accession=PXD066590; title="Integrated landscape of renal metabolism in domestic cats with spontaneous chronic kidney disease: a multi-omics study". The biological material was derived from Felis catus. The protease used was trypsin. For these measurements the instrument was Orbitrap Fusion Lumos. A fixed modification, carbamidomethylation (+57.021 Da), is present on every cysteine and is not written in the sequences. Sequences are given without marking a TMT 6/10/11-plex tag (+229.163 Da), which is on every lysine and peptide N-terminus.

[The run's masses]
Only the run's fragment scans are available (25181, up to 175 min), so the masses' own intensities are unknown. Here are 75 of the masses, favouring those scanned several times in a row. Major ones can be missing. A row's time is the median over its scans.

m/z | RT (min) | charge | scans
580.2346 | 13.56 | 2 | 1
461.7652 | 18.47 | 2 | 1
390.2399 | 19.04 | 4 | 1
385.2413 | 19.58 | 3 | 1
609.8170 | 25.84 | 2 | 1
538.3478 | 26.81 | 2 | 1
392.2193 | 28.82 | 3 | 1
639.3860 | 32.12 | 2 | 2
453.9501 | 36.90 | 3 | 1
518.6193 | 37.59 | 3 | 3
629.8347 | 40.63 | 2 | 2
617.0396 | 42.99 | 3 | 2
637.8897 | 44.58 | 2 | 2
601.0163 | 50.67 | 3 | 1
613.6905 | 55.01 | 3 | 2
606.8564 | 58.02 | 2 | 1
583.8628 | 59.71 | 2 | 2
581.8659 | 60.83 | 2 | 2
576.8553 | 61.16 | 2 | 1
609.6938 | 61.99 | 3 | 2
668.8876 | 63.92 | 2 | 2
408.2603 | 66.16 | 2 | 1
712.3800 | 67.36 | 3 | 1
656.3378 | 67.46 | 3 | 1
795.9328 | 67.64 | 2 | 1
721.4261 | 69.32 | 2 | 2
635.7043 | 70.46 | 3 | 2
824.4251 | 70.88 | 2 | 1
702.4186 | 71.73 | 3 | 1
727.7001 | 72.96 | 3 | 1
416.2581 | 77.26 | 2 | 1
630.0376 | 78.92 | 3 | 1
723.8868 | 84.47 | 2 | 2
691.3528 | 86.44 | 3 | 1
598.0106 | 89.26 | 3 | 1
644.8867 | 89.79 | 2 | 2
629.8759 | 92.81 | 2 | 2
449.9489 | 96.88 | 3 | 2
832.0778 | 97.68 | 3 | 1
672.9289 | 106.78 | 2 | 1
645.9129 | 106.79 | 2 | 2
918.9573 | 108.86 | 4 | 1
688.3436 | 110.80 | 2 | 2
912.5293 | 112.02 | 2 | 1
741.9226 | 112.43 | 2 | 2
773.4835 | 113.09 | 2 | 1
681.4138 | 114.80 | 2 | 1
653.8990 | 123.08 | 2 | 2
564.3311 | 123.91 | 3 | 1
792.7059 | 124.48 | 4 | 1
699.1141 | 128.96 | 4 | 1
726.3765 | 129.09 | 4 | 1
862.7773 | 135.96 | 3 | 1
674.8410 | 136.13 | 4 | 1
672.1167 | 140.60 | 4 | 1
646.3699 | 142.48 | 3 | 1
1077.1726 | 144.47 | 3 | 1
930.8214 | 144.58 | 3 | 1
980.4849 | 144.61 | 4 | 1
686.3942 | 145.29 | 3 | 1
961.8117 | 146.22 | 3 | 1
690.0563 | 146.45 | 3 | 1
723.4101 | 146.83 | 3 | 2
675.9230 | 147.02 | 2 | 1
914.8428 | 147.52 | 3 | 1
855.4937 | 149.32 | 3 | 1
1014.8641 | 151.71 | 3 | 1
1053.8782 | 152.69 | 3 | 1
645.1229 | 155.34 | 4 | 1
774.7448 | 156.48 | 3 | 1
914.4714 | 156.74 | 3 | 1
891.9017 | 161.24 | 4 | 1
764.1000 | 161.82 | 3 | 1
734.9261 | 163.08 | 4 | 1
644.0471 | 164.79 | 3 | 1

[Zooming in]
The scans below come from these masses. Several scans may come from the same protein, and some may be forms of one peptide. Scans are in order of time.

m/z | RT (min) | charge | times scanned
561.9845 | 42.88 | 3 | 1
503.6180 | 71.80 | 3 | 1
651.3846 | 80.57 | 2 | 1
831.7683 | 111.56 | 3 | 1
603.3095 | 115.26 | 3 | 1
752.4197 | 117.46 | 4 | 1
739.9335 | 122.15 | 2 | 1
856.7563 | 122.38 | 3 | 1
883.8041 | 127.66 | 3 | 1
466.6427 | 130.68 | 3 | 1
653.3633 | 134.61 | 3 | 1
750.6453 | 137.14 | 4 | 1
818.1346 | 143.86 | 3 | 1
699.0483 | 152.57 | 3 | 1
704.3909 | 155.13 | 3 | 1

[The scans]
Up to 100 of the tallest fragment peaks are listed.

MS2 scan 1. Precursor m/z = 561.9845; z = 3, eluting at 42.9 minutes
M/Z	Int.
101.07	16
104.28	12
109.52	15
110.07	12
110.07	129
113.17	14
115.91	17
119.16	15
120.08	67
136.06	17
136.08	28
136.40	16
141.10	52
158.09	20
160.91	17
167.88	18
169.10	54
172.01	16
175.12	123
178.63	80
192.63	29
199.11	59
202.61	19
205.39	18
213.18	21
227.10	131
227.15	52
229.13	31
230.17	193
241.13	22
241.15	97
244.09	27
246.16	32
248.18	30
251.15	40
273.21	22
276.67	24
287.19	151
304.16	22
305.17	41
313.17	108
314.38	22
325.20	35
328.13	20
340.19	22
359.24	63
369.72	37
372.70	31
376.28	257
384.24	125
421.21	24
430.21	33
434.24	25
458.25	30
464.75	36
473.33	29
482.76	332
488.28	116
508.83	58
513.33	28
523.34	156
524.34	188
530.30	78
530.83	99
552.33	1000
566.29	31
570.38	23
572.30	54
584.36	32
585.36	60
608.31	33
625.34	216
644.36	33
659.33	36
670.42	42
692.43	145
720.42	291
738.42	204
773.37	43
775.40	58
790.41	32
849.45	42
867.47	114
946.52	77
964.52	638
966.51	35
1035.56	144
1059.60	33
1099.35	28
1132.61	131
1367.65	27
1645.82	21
Annotated peaks: [(175.12, "y1+ +R"), (246.16, "y2+ +A"), (359.24, "y3+ +L"), (488.28, "y4+ +E"), (625.34, "y5+ +H"), (313.17, "y5++"), (738.42, "y6+ +L"), (369.72, "y6++"), (867.47, "y7+ +E"), (434.24, "y7++"), (964.52, "y8+ +P"), (482.76, "y8++"), (1035.56, "y9+ +A"), (1132.61, "y10+ +P"), (287.19, "b1+ +G"), (384.24, "b2+ +P"), (552.33, "b4+ +PA"), (720.42, "b6+ +PA"), (946.52, "b8+ +PE"), (1059.60, "b9+ +L"), (158.09, "y1-NH3+"), (229.13, "y2-NH3+"), (608.31, "y5-NH3+"), (524.34, "a4+"), (692.43, "a6+"), (141.10, "int. PA-CO"), (169.10, "int. PA"), (199.11, "int. PE-CO"), (227.10, "int. PE"), (251.15, "int. LH"), (340.19, "int. PEL"), (110.07, "imm(H)"), (230.17, "intact tag")]
Leading candidate: GPPAPAPELHELAR
Match probability: 99%
Source protein: IF rod domain-containing protein (NES, A0ABI7WPZ5)

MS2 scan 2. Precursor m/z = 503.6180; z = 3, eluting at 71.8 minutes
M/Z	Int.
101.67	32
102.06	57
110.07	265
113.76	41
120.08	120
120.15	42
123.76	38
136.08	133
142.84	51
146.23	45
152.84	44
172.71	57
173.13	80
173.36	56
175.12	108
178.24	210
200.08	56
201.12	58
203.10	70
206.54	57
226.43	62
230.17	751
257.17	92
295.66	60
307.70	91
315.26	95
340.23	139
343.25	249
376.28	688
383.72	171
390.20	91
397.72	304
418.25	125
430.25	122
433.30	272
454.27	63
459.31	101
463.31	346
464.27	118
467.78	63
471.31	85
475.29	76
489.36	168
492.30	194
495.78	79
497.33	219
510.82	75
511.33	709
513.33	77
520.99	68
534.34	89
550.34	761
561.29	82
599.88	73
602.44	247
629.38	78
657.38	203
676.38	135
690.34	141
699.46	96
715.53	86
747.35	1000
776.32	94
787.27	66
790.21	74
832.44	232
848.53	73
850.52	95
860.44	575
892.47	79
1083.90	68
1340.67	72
Annotated peaks: [(376.28, "y1+ +K"), (463.31, "y2+ +S"), (550.34, "y3+ +S"), (430.25, "b2+ +AE"), (561.29, "b3+ +M"), (690.34, "b4+ +E"), (747.35, "b5+ +G"), (860.44, "b6+ +L"), (832.44, "a6+"), (102.06, "imm(E)"), (230.17, "intact tag")]
Leading candidate: AEMEGLVSSK
Match probability: 99%
Source protein: Myosin heavy chain 11 (MYH11, A0ABI7XLU1)

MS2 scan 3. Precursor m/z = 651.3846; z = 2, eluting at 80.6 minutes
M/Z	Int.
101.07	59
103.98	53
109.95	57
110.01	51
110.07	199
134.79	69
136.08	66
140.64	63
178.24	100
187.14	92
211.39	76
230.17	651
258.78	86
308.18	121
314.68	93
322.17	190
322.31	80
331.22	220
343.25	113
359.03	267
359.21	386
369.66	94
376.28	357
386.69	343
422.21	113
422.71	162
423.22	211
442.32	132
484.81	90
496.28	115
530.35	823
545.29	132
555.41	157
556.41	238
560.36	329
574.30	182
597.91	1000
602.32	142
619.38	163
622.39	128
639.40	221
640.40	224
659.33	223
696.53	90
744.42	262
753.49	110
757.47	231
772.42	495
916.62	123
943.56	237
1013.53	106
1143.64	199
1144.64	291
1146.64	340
Annotated peaks: [(376.28, "y1+ +K"), (530.35, "y3+ +PG"), (757.47, "y6+ +GGL"), (943.56, "y7+ +W"), (359.21, "b1+ +E"), (545.29, "b2+ +W"), (602.32, "b3+ +G"), (659.33, "b4+ +G"), (772.42, "b5+ +L"), (331.22, "a1+"), (744.42, "a5+"), (230.17, "intact tag")]
Leading candidate: EWGGLPGK
Match probability: 99%
Source protein: IF rod domain-containing protein (NES, A0ABI7WPZ5)

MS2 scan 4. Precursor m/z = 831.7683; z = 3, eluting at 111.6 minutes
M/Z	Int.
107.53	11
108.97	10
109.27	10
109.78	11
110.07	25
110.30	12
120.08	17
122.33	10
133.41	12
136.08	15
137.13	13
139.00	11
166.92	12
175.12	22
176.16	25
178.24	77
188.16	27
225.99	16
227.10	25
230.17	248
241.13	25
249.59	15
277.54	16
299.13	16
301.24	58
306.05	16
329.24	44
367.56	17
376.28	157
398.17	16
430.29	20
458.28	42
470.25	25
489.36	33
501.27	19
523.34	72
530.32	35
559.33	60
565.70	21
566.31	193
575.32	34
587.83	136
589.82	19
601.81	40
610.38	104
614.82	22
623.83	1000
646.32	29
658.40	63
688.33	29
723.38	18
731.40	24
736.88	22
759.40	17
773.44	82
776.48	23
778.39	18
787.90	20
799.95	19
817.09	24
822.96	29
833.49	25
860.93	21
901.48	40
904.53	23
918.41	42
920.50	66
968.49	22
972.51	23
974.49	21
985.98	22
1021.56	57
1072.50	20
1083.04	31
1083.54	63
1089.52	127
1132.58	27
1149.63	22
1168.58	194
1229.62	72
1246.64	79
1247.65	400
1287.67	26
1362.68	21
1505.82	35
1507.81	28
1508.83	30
Annotated peaks: [(376.28, "y1+ +K"), (523.34, "y2+ +F"), (610.38, "y3+ +S"), (773.44, "y4+ +Y"), (920.50, "y5+ +F"), (1021.56, "y6+ +T"), (1247.65, "y8+ +PE"), (1362.68, "y9+ +D"), (1083.04, "y16++"), (329.24, "b1+ +V"), (430.29, "b2+ +T"), (559.33, "b3+ +E"), (658.40, "b4+ +V"), (458.28, "b6++ +TR"), (566.31, "b8++ +TD"), (1246.64, "b9+ +D"), (623.83, "b9++"), (736.88, "b11++ +PE"), (860.93, "b13++ +TF"), (985.98, "b15++ +YS"), (1132.58, "y7-H2O+"), (1229.62, "b9-NH3+"), (614.82, "b9-H2O++"), (778.39, "b12-H2O++"), (301.24, "a1+"), (227.10, "int. PE"), (398.17, "int. FYS"), (120.08, "imm(F)"), (136.08, "imm(Y)"), (230.17, "intact tag"), (1083.54, "y16++ iso1")]
Leading candidate: VTEVTRTDDPETFYSFK
Match probability: 99%
Source protein: Cystatin kininogen-type domain-containing protein (KNG1, A0ABI7ZEX4)

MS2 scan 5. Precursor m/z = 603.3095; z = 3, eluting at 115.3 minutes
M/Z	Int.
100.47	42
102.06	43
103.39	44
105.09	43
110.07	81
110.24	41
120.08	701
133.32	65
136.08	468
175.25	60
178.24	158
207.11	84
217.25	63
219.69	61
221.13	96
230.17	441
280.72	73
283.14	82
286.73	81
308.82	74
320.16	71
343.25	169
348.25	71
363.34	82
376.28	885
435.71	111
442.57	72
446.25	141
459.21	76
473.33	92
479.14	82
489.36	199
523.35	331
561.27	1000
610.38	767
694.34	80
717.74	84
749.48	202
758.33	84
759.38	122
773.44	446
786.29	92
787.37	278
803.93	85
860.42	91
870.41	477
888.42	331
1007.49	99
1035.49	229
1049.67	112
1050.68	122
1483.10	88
Relative to scan 4, this peptide measures about 685.38 Da lighter. Shared peaks include that scan's y1+, y2+, y3+ and y4+. Moved by the same mass: scan 4's b9+ to 561.27 (b3+ here).
Annotated peaks: [(376.28, "y1+ +K"), (523.35, "y2+ +F"), (610.38, "y3+ +S"), (773.44, "y4+ +Y"), (446.25, "b2+ +TD"), (561.27, "b3+ +D"), (787.37, "b5+ +PE"), (888.42, "b6+ +T"), (1035.49, "b7+ +F"), (870.41, "b6-H2O+"), (860.42, "a6+"), (1007.49, "a7+"), (102.06, "imm(E)"), (120.08, "imm(F)"), (136.08, "imm(Y)"), (230.17, "intact tag")]
Leading candidate: TDDPETFYSFK
Match probability: 99%
Source protein: Cystatin kininogen-type domain-containing protein (KNG1, A0ABI7ZEX4)

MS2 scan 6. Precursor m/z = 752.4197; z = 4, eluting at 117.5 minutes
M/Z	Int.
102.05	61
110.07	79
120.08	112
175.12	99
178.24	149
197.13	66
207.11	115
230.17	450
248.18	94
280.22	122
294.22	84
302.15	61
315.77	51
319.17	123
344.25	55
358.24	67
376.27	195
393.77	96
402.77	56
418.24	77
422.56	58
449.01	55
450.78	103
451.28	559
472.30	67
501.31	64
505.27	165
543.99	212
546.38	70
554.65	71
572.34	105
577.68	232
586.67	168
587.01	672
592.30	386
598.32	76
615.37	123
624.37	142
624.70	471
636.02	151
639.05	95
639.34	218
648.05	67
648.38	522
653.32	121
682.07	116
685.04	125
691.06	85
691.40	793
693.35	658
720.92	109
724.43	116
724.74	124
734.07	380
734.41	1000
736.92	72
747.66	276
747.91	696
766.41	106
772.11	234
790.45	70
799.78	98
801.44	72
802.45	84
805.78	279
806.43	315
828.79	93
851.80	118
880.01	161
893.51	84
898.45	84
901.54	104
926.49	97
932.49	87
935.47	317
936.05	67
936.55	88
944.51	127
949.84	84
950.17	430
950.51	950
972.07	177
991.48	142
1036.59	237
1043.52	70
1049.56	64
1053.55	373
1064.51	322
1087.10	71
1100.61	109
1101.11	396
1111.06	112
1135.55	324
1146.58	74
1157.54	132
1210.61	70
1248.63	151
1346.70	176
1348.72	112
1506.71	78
Annotated peaks: [(175.12, "y1+ +R"), (319.17, "y3+ +SG"), (418.24, "y4+ +V"), (505.27, "y5+ +S"), (592.30, "y6+ +S"), (693.35, "y7+ +T"), (806.43, "y8+ +L"), (935.47, "y9+ +E"), (1064.51, "y10+ +E"), (1135.55, "y11+ +A"), (1248.63, "y12+ +L"), (1506.71, "y14+ +EE"), (932.49, "y15++ +K"), (1053.55, "y17++ +LE"), (1111.06, "y18++ +D"), (1146.58, "y19++ +A"), (1210.61, "y20++ +Q"), (294.22, "b1++ +K"), (358.24, "b2++ +Q"), (393.77, "b3++ +A"), (901.54, "b4+ +D"), (451.28, "b4++"), (572.34, "b6++ +LE"), (543.99, "b8+++ +KE"), (880.01, "b9++ +E"), (587.01, "b9+++"), (936.55, "b10++ +L"), (624.70, "b10+++"), (972.07, "b11++ +A"), (648.38, "b11+++"), (1036.59, "b12++ +E"), (691.40, "b12+++"), (1101.11, "b13++ +E"), (734.41, "b13+++"), (772.11, "b14+++ +L"), (805.78, "b15+++ +T"), (302.15, "y3-NH3+"), (747.91, "precursor-H2O++++"), (102.05, "imm(E)"), (230.17, "intact tag")]
Leading candidate: KQADLEKEELAEELTSSVSGR
Match probability: 99%
Source protein: Myosin heavy chain 11 (MYH11, A0ABI7XLU1)

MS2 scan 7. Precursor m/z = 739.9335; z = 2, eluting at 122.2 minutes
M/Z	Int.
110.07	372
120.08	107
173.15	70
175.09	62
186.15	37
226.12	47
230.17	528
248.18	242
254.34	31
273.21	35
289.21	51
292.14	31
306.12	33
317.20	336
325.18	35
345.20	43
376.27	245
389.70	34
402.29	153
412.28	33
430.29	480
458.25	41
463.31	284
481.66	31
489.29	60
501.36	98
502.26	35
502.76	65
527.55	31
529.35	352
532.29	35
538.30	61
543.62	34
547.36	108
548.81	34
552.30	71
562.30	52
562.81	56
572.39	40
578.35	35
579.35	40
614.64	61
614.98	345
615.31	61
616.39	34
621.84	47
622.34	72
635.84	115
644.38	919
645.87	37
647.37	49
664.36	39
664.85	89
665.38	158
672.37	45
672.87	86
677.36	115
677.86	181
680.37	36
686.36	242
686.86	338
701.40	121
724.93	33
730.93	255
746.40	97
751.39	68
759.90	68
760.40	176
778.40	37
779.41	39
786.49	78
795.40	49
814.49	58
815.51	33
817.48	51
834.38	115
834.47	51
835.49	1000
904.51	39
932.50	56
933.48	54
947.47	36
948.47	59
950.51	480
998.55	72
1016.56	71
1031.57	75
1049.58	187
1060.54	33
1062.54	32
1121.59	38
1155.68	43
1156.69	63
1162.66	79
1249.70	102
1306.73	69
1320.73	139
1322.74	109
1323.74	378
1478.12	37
Annotated peaks: -
Leading candidate: unidentified

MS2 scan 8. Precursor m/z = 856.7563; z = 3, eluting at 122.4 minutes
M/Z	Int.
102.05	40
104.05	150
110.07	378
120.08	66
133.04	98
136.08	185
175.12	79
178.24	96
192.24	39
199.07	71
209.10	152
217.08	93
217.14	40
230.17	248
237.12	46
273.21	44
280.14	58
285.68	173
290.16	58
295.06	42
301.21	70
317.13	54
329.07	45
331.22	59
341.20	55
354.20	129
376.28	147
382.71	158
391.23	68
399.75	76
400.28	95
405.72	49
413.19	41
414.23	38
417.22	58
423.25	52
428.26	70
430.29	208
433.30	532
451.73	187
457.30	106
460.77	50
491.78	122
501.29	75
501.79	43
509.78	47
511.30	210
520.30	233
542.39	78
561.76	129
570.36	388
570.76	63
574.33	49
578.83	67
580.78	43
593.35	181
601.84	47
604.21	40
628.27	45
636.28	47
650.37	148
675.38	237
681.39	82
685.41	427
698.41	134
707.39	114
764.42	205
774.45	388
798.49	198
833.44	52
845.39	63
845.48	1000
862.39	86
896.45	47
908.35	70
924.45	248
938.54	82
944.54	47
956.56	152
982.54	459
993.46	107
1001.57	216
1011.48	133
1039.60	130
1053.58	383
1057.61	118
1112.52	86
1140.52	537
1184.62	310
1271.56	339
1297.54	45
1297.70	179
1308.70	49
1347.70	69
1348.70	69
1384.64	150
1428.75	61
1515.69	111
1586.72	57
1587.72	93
Annotated peaks: [(175.12, "y1+ +R"), (574.33, "y5+"), (675.38, "y6+ +T"), (774.45, "y7+ +V"), (845.48, "y8+ +A"), (423.25, "y8++"), (982.54, "y9+ +H"), (491.78, "y9++"), (1053.58, "y10+ +A"), (1184.62, "y11+ +M"), (1297.70, "y12+ +L"), (1428.75, "y13+ +M"), (331.22, "b1+ +T"), (430.29, "b2+ +V"), (593.35, "b3+ +Y"), (650.37, "b4+ +G"), (707.39, "b5+ +G"), (764.42, "b6+ +G"), (924.45, "b7+ +C"), (1011.48, "b8+ +S"), (1140.52, "b9+ +E"), (1271.56, "b10+ +M"), (1384.64, "b11+ +L"), (1515.69, "b12+ +M"), (1586.72, "b13+ +A"), (862.39, "b14++ +H"), (428.26, "y4-H2O+"), (993.46, "b8-H2O+"), (896.45, "a7+"), (1112.52, "a9+"), (199.07, "int. SE-H2O"), (209.10, "int. AH"), (217.08, "int. SE"), (280.14, "int. AHA"), (414.23, "int. TQLA"), (102.05, "imm(E)"), (104.05, "imm(M)"), (110.07, "imm(H)"), (133.04, "imm(C(cam))"), (136.08, "imm(Y)"), (230.17, "intact tag"), (1587.72, "b13+ iso1")]
Leading candidate: TVYGGGCSEMLMAHAVTQLASR
Match probability: 99%
Source protein: T-complex protein 1 subunit beta (CCT2, A0ABI7WXP9)

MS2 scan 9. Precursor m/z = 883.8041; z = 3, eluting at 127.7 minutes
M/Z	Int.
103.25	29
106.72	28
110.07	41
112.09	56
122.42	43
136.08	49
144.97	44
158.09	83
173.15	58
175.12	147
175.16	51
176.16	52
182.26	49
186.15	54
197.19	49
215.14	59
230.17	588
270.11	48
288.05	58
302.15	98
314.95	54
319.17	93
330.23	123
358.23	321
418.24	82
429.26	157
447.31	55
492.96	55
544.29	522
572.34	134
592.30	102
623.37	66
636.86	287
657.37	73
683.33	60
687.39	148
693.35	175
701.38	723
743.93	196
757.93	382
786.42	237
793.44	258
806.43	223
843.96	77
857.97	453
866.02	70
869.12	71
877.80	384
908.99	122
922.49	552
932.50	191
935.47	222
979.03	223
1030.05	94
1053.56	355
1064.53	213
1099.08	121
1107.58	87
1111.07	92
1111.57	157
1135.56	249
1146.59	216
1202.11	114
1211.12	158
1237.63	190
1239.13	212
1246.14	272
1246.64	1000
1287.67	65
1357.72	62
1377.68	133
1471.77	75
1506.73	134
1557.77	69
Relative to scan 6, this peptide measures about 357.26 Da lighter. Recurring here: scan 6's y9+, y10+, y11+, y14+, y15++, y17++, y18++ and y19++. Shifted by that mass, divided by the ion's charge: that scan's b4+ to 544.29 (b3+ here), b9++ to 701.38 (b8++ here), b10++ to 757.93 (b9++ here), b11++ to 793.44 (b10++ here), b12++ to 857.97 (b11++ here).
Annotated peaks: [(175.12, "y1+ +R"), (319.17, "y3+ +SG"), (418.24, "y4+ +V"), (592.30, "y6+ +SS"), (693.35, "y7+ +T"), (806.43, "y8+ +L"), (935.47, "y9+ +E"), (1064.53, "y10+ +E"), (1135.56, "y11+ +A"), (1377.68, "y13+ +EL"), (1506.73, "y14+ +E"), (932.50, "y15++ +K"), (1053.56, "y17++ +LE"), (1111.07, "y18++ +D"), (1146.59, "y19++ +A"), (358.23, "b1+ +Q"), (429.26, "b2+ +A"), (544.29, "b3+ +D"), (657.37, "b4+ +L"), (786.42, "b5+ +E"), (572.34, "b6++ +K"), (636.86, "b7++ +E"), (701.38, "b8++ +E"), (757.93, "b9++ +L"), (793.44, "b10++ +A"), (857.97, "b11++ +E"), (922.49, "b12++ +E"), (979.03, "b13++ +L"), (158.09, "y1-NH3+"), (302.15, "y3-NH3+"), (1107.58, "b16-H2O++"), (330.23, "a1+"), (877.80, "precursor-H2O+++"), (215.14, "int. LT"), (112.09, "imm(R-NH3)"), (230.17, "intact tag"), (1111.57, "y18++ iso1")]
Leading candidate: QADLEKEELAEELTSSVSGR
Match probability: 99%
Source protein: Myosin heavy chain 11 (MYH11, A0ABI7XLU1)

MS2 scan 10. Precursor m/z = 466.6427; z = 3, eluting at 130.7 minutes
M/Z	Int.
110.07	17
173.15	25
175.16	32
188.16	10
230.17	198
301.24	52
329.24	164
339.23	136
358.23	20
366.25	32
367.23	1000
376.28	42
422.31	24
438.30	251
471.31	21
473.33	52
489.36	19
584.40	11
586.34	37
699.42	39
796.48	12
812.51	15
Annotated peaks: [(376.28, "y1+ +K"), (473.33, "y2+ +P"), (358.23, "b1+ +Q"), (471.31, "b2+ +L"), (586.34, "b3+ +D"), (699.42, "b4+ +L"), (812.51, "b5+ +L"), (230.17, "intact tag")]
Leading candidate: QLDLLLPK
Match probability: 90%
Source protein: Prostacyclin synthase (PTGIS, A0ABI7XVQ9)

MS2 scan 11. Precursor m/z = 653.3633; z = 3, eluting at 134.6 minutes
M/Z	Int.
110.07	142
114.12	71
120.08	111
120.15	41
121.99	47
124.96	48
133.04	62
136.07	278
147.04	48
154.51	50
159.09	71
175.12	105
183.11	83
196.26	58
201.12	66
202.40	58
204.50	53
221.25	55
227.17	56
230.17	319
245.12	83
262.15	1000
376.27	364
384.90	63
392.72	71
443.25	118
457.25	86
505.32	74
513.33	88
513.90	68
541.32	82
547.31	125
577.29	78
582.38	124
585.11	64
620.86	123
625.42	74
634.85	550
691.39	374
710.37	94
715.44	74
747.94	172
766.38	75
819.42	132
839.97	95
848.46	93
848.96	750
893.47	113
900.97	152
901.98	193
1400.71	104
Annotated peaks: [(175.12, "y1+ +R"), (262.15, "y2+ +S"), (577.29, "y5+ +LSD"), (819.42, "y7+ +EL"), (1400.71, "y12+"), (392.72, "b5++"), (457.25, "b6++ +E"), (634.85, "b9++ +LLE"), (691.39, "b10++ +L"), (747.94, "b11++ +L"), (848.96, "b13++ +SD"), (245.12, "y2-NH3+"), (541.32, "b3-NH3+"), (839.97, "b13-H2O++"), (183.11, "int. LS-H2O"), (201.12, "int. LS"), (227.17, "int. LL"), (443.25, "int. ELLS"), (230.17, "intact tag")]
Leading candidate: ATRPEELLELLSDSR
Match probability: 99%
Source protein: FAST kinase domain-containing protein 4 (TBRG4, A0ABI7XE59)

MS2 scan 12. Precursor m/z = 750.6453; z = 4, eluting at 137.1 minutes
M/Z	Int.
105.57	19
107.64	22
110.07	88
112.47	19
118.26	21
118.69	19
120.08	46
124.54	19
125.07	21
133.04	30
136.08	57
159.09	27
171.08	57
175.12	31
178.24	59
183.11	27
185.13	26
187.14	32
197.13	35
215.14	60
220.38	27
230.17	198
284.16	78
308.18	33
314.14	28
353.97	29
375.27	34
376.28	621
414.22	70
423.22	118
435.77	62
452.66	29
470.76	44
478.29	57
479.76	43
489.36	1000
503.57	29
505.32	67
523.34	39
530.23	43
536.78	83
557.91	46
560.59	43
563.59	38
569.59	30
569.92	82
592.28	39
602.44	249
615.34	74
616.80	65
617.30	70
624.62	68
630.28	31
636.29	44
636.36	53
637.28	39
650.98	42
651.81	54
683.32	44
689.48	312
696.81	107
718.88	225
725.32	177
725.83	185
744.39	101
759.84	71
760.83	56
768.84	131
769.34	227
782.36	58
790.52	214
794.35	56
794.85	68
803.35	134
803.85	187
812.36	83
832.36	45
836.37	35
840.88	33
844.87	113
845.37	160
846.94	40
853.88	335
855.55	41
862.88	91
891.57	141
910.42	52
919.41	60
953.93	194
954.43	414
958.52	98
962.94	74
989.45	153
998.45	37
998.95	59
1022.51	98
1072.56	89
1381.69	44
Annotated peaks: [(376.28, "y1+ +K"), (489.36, "y2+ +L"), (602.44, "y3+ +I"), (689.48, "y4+ +S"), (790.52, "y5+ +T"), (891.57, "y6+ +T"), (478.29, "b2+ +TF"), (615.34, "b3+ +H"), (308.18, "b3++"), (744.39, "b4+ +E"), (423.22, "b5++ +T"), (958.52, "b6+ +L"), (479.76, "b6++"), (1072.56, "b7+ +N"), (536.78, "b7++"), (616.80, "b8++ +C"), (696.81, "b9++ +C"), (725.32, "b10++ +G"), (768.84, "b11++ +S"), (812.36, "b12++ +S"), (862.88, "b13++ +T"), (919.41, "b14++ +L"), (962.94, "b15++ +S"), (998.45, "b16++ +A"), (414.22, "b5-H2O++"), (470.76, "b6-H2O++"), (759.84, "b11-H2O++"), (803.35, "b12-H2O++"), (853.88, "b13-H2O++"), (910.42, "b14-H2O++"), (953.93, "b15-H2O++"), (954.43, "b15-NH3++"), (989.45, "b16-H2O++"), (185.13, "int. AL"), (187.14, "int. TL-CO"), (197.13, "int. TL-H2O"), (215.14, "int. TL"), (110.07, "imm(H)"), (120.08, "imm(F)"), (133.04, "imm(C(cam))"), (230.17, "intact tag"), (617.30, "b8++ iso1"), (725.83, "b10++ iso1"), (769.34, "b11++ iso1"), (803.85, "b12-H2O++ iso1"), (998.95, "b16++ iso1")]
Leading candidate: TFHETLNCCGSSTLSALTTSILK
Match probability: 99%
Source protein: Tetraspanin (CD81, A0ABI7W5T5)

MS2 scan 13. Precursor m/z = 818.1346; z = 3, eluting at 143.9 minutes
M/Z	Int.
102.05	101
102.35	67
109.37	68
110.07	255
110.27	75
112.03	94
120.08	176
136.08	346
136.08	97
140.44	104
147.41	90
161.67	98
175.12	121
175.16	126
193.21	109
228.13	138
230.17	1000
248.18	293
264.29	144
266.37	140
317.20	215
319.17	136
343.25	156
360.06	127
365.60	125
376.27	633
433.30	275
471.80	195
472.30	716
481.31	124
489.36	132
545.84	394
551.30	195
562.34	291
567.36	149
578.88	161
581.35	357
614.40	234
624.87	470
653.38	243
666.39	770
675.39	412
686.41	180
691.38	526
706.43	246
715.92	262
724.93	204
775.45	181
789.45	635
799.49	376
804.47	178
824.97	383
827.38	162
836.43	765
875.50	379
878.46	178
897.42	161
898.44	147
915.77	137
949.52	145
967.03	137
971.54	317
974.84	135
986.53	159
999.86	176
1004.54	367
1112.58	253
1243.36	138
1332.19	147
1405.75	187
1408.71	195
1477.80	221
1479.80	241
Annotated peaks: [(376.27, "y1+ +K"), (433.30, "y2+ +G"), (562.34, "y3+ +E"), (691.38, "y4+ +E"), (804.47, "y5+ +L"), (875.50, "y6+ +A"), (1004.54, "y7+ +E"), (472.30, "b4++"), (545.84, "b5++ +F"), (581.35, "b6++ +A"), (624.87, "b7++ +S"), (675.39, "b8++ +T"), (724.93, "b9++ +V"), (789.45, "b10++ +E"), (824.97, "b11++ +A"), (986.53, "y7-H2O+"), (666.39, "b8-H2O++"), (715.92, "b9-H2O++"), (102.05, "imm(E)"), (120.08, "imm(F)"), (230.17, "intact tag")]
Leading candidate: KLQDFASTVEALEEGK
Match probability: 99%
Source protein: Myosin heavy chain 11 (MYH11, A0ABI7XLU1)

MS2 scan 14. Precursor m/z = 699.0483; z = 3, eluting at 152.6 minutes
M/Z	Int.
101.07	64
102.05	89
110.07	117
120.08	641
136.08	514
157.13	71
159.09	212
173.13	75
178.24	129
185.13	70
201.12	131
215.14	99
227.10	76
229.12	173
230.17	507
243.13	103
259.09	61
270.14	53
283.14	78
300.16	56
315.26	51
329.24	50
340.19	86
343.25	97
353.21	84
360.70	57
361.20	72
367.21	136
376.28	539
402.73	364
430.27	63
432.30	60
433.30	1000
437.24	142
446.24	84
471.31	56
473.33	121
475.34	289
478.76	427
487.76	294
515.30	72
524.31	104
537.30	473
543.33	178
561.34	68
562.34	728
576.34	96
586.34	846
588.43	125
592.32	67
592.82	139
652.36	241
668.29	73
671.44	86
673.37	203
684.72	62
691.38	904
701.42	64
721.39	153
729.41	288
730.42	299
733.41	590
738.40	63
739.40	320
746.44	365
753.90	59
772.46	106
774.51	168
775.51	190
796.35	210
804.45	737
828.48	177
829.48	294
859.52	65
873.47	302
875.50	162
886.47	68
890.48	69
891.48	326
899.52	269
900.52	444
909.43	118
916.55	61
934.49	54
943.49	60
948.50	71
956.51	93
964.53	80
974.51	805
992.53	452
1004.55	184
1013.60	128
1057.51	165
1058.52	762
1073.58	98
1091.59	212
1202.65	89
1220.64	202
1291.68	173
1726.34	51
Relative to scan 13, the neutral mass is about 357.26 Da lighter. Shared peaks include that scan's y1+, y2+, y3+, y4+, y6+ and y7+.
Annotated peaks: [(376.28, "y1+ +K"), (433.30, "y2+ +G"), (562.34, "y3+ +E"), (691.38, "y4+ +E"), (875.50, "y6+ +AL"), (1004.55, "y7+ +E"), (343.25, "b1+ +L"), (471.31, "b2+ +Q"), (586.34, "b3+ +D"), (733.41, "b4+ +F"), (804.45, "b5+ +A"), (891.48, "b6+ +S"), (992.53, "b7+ +T"), (1091.59, "b8+ +V"), (1220.64, "b9+ +E"), (1291.68, "b10+ +A"), (673.37, "y4-H2O+"), (873.47, "b6-H2O+"), (974.51, "b7-H2O+"), (1073.58, "b8-H2O+"), (315.26, "a1+"), (964.53, "a7+"), (157.13, "int. AL-CO"), (173.13, "int. TV-CO"), (185.13, "int. AL"), (201.12, "int. TV"), (215.14, "int. LE-CO"), (229.12, "int. VE"), (243.13, "int. LE"), (259.09, "int. EE"), (300.16, "int. VEA"), (101.07, "imm(Q)"), (102.05, "imm(E)"), (120.08, "imm(F)"), (230.17, "intact tag")]
Leading candidate: LQDFASTVEALEEGK
Match probability: 99%
Source protein: Myosin heavy chain 11 (MYH11, A0ABI7XLU1)

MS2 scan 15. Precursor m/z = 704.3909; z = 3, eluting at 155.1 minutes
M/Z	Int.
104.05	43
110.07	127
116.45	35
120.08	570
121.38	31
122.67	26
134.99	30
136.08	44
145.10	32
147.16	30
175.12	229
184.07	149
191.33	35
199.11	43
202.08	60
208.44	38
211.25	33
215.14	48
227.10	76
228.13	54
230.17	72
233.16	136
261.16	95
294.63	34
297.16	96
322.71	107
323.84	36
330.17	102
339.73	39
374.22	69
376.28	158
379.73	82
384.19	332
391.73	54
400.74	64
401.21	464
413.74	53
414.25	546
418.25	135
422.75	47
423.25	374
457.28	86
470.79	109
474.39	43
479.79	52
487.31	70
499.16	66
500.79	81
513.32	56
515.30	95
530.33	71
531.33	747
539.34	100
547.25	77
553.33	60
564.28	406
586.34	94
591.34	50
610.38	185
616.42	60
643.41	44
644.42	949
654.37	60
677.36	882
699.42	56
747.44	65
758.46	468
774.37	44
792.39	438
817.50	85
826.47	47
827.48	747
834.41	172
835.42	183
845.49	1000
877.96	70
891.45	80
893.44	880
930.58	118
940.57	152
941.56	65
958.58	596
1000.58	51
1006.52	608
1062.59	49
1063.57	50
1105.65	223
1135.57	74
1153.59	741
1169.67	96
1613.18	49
Annotated peaks: [(175.12, "y1+ +R"), (401.21, "y3+ +PE"), (564.28, "y4+ +Y"), (677.36, "y5+ +L"), (792.39, "y6+ +D"), (893.44, "y7+ +T"), (1006.52, "y8+ +L"), (1153.59, "y9+ +F"), (418.25, "b2+ +ST"), (531.33, "b3+ +L"), (644.42, "b4+ +I"), (758.46, "b5+ +N"), (845.49, "b6+ +S"), (958.58, "b7+ +L"), (1105.65, "b8+ +F"), (384.19, "y3-NH3+"), (547.25, "y4-NH3+"), (774.37, "y6-H2O+"), (1135.57, "y9-H2O+"), (513.32, "b3-H2O+"), (827.48, "b6-H2O+"), (940.57, "b7-H2O+"), (941.56, "b7-NH3+"), (616.42, "a4+"), (817.50, "a6+"), (930.58, "a7+"), (184.07, "int. NS-H2O"), (199.11, "int. PE-CO"), (202.08, "int. NS"), (215.14, "int. TL"), (227.10, "int. PE"), (228.13, "int. IN"), (233.16, "int. LF-CO"), (261.16, "int. LF"), (330.17, "int. LTD"), (120.08, "imm(F)"), (136.08, "imm(Y)"), (230.17, "intact tag")]
Leading candidate: STLINSLFLTDLYPER
Match probability: 99%
Source protein: Septin (SEPTIN2, A0ABI7XG04)

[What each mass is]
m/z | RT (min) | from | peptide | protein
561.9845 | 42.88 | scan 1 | GPPAPAPELHELAR | NES
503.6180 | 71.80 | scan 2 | AEMEGLVSSK | MYH11
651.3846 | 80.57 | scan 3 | EWGGLPGK | NES
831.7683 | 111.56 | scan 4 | VTEVTRTDDPETFYSFK | KNG1
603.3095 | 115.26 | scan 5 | TDDPETFYSFK | KNG1
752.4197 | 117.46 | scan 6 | KQADLEKEELAEELTSSVSGR | MYH11
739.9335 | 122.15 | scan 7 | unknown | -
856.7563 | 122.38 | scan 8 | TVYGGGCSEMLMAHAVTQLASR | CCT2
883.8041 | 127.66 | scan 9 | QADLEKEELAEELTSSVSGR | MYH11
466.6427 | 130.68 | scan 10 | QLDLLLPK | PTGIS
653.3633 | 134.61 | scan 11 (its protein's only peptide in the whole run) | ATRPEELLELLSDSR | TBRG4 (rests on one peptide)
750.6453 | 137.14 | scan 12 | TFHETLNCCGSSTLSALTTSILK | CD81
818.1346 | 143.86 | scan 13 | KLQDFASTVEALEEGK | MYH11
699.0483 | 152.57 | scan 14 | LQDFASTVEALEEGK | MYH11
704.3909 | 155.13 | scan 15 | STLINSLFLTDLYPER | SEPTIN2

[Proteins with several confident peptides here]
- Scans 1 and 3: 2 peptides of IF rod domain-containing protein (NES, A0ABI7WPZ5). These scans cover residues 166-179 and 995-1002 of its 1628 residues.
- Scans 2, 6, 9, 13 and 14: 5 peptides of Myosin heavy chain 11 (MYH11, A0ABI7XLU1). These scans cover residues 1386-1401, 1518-1527 and 1711-1731 of its 1979 residues.
- Scans 4 and 5: 2 peptides of Cystatin kininogen-type domain-containing protein (KNG1, A0ABI7ZEX4). These scans cover residues 59-75 of its 644 residues.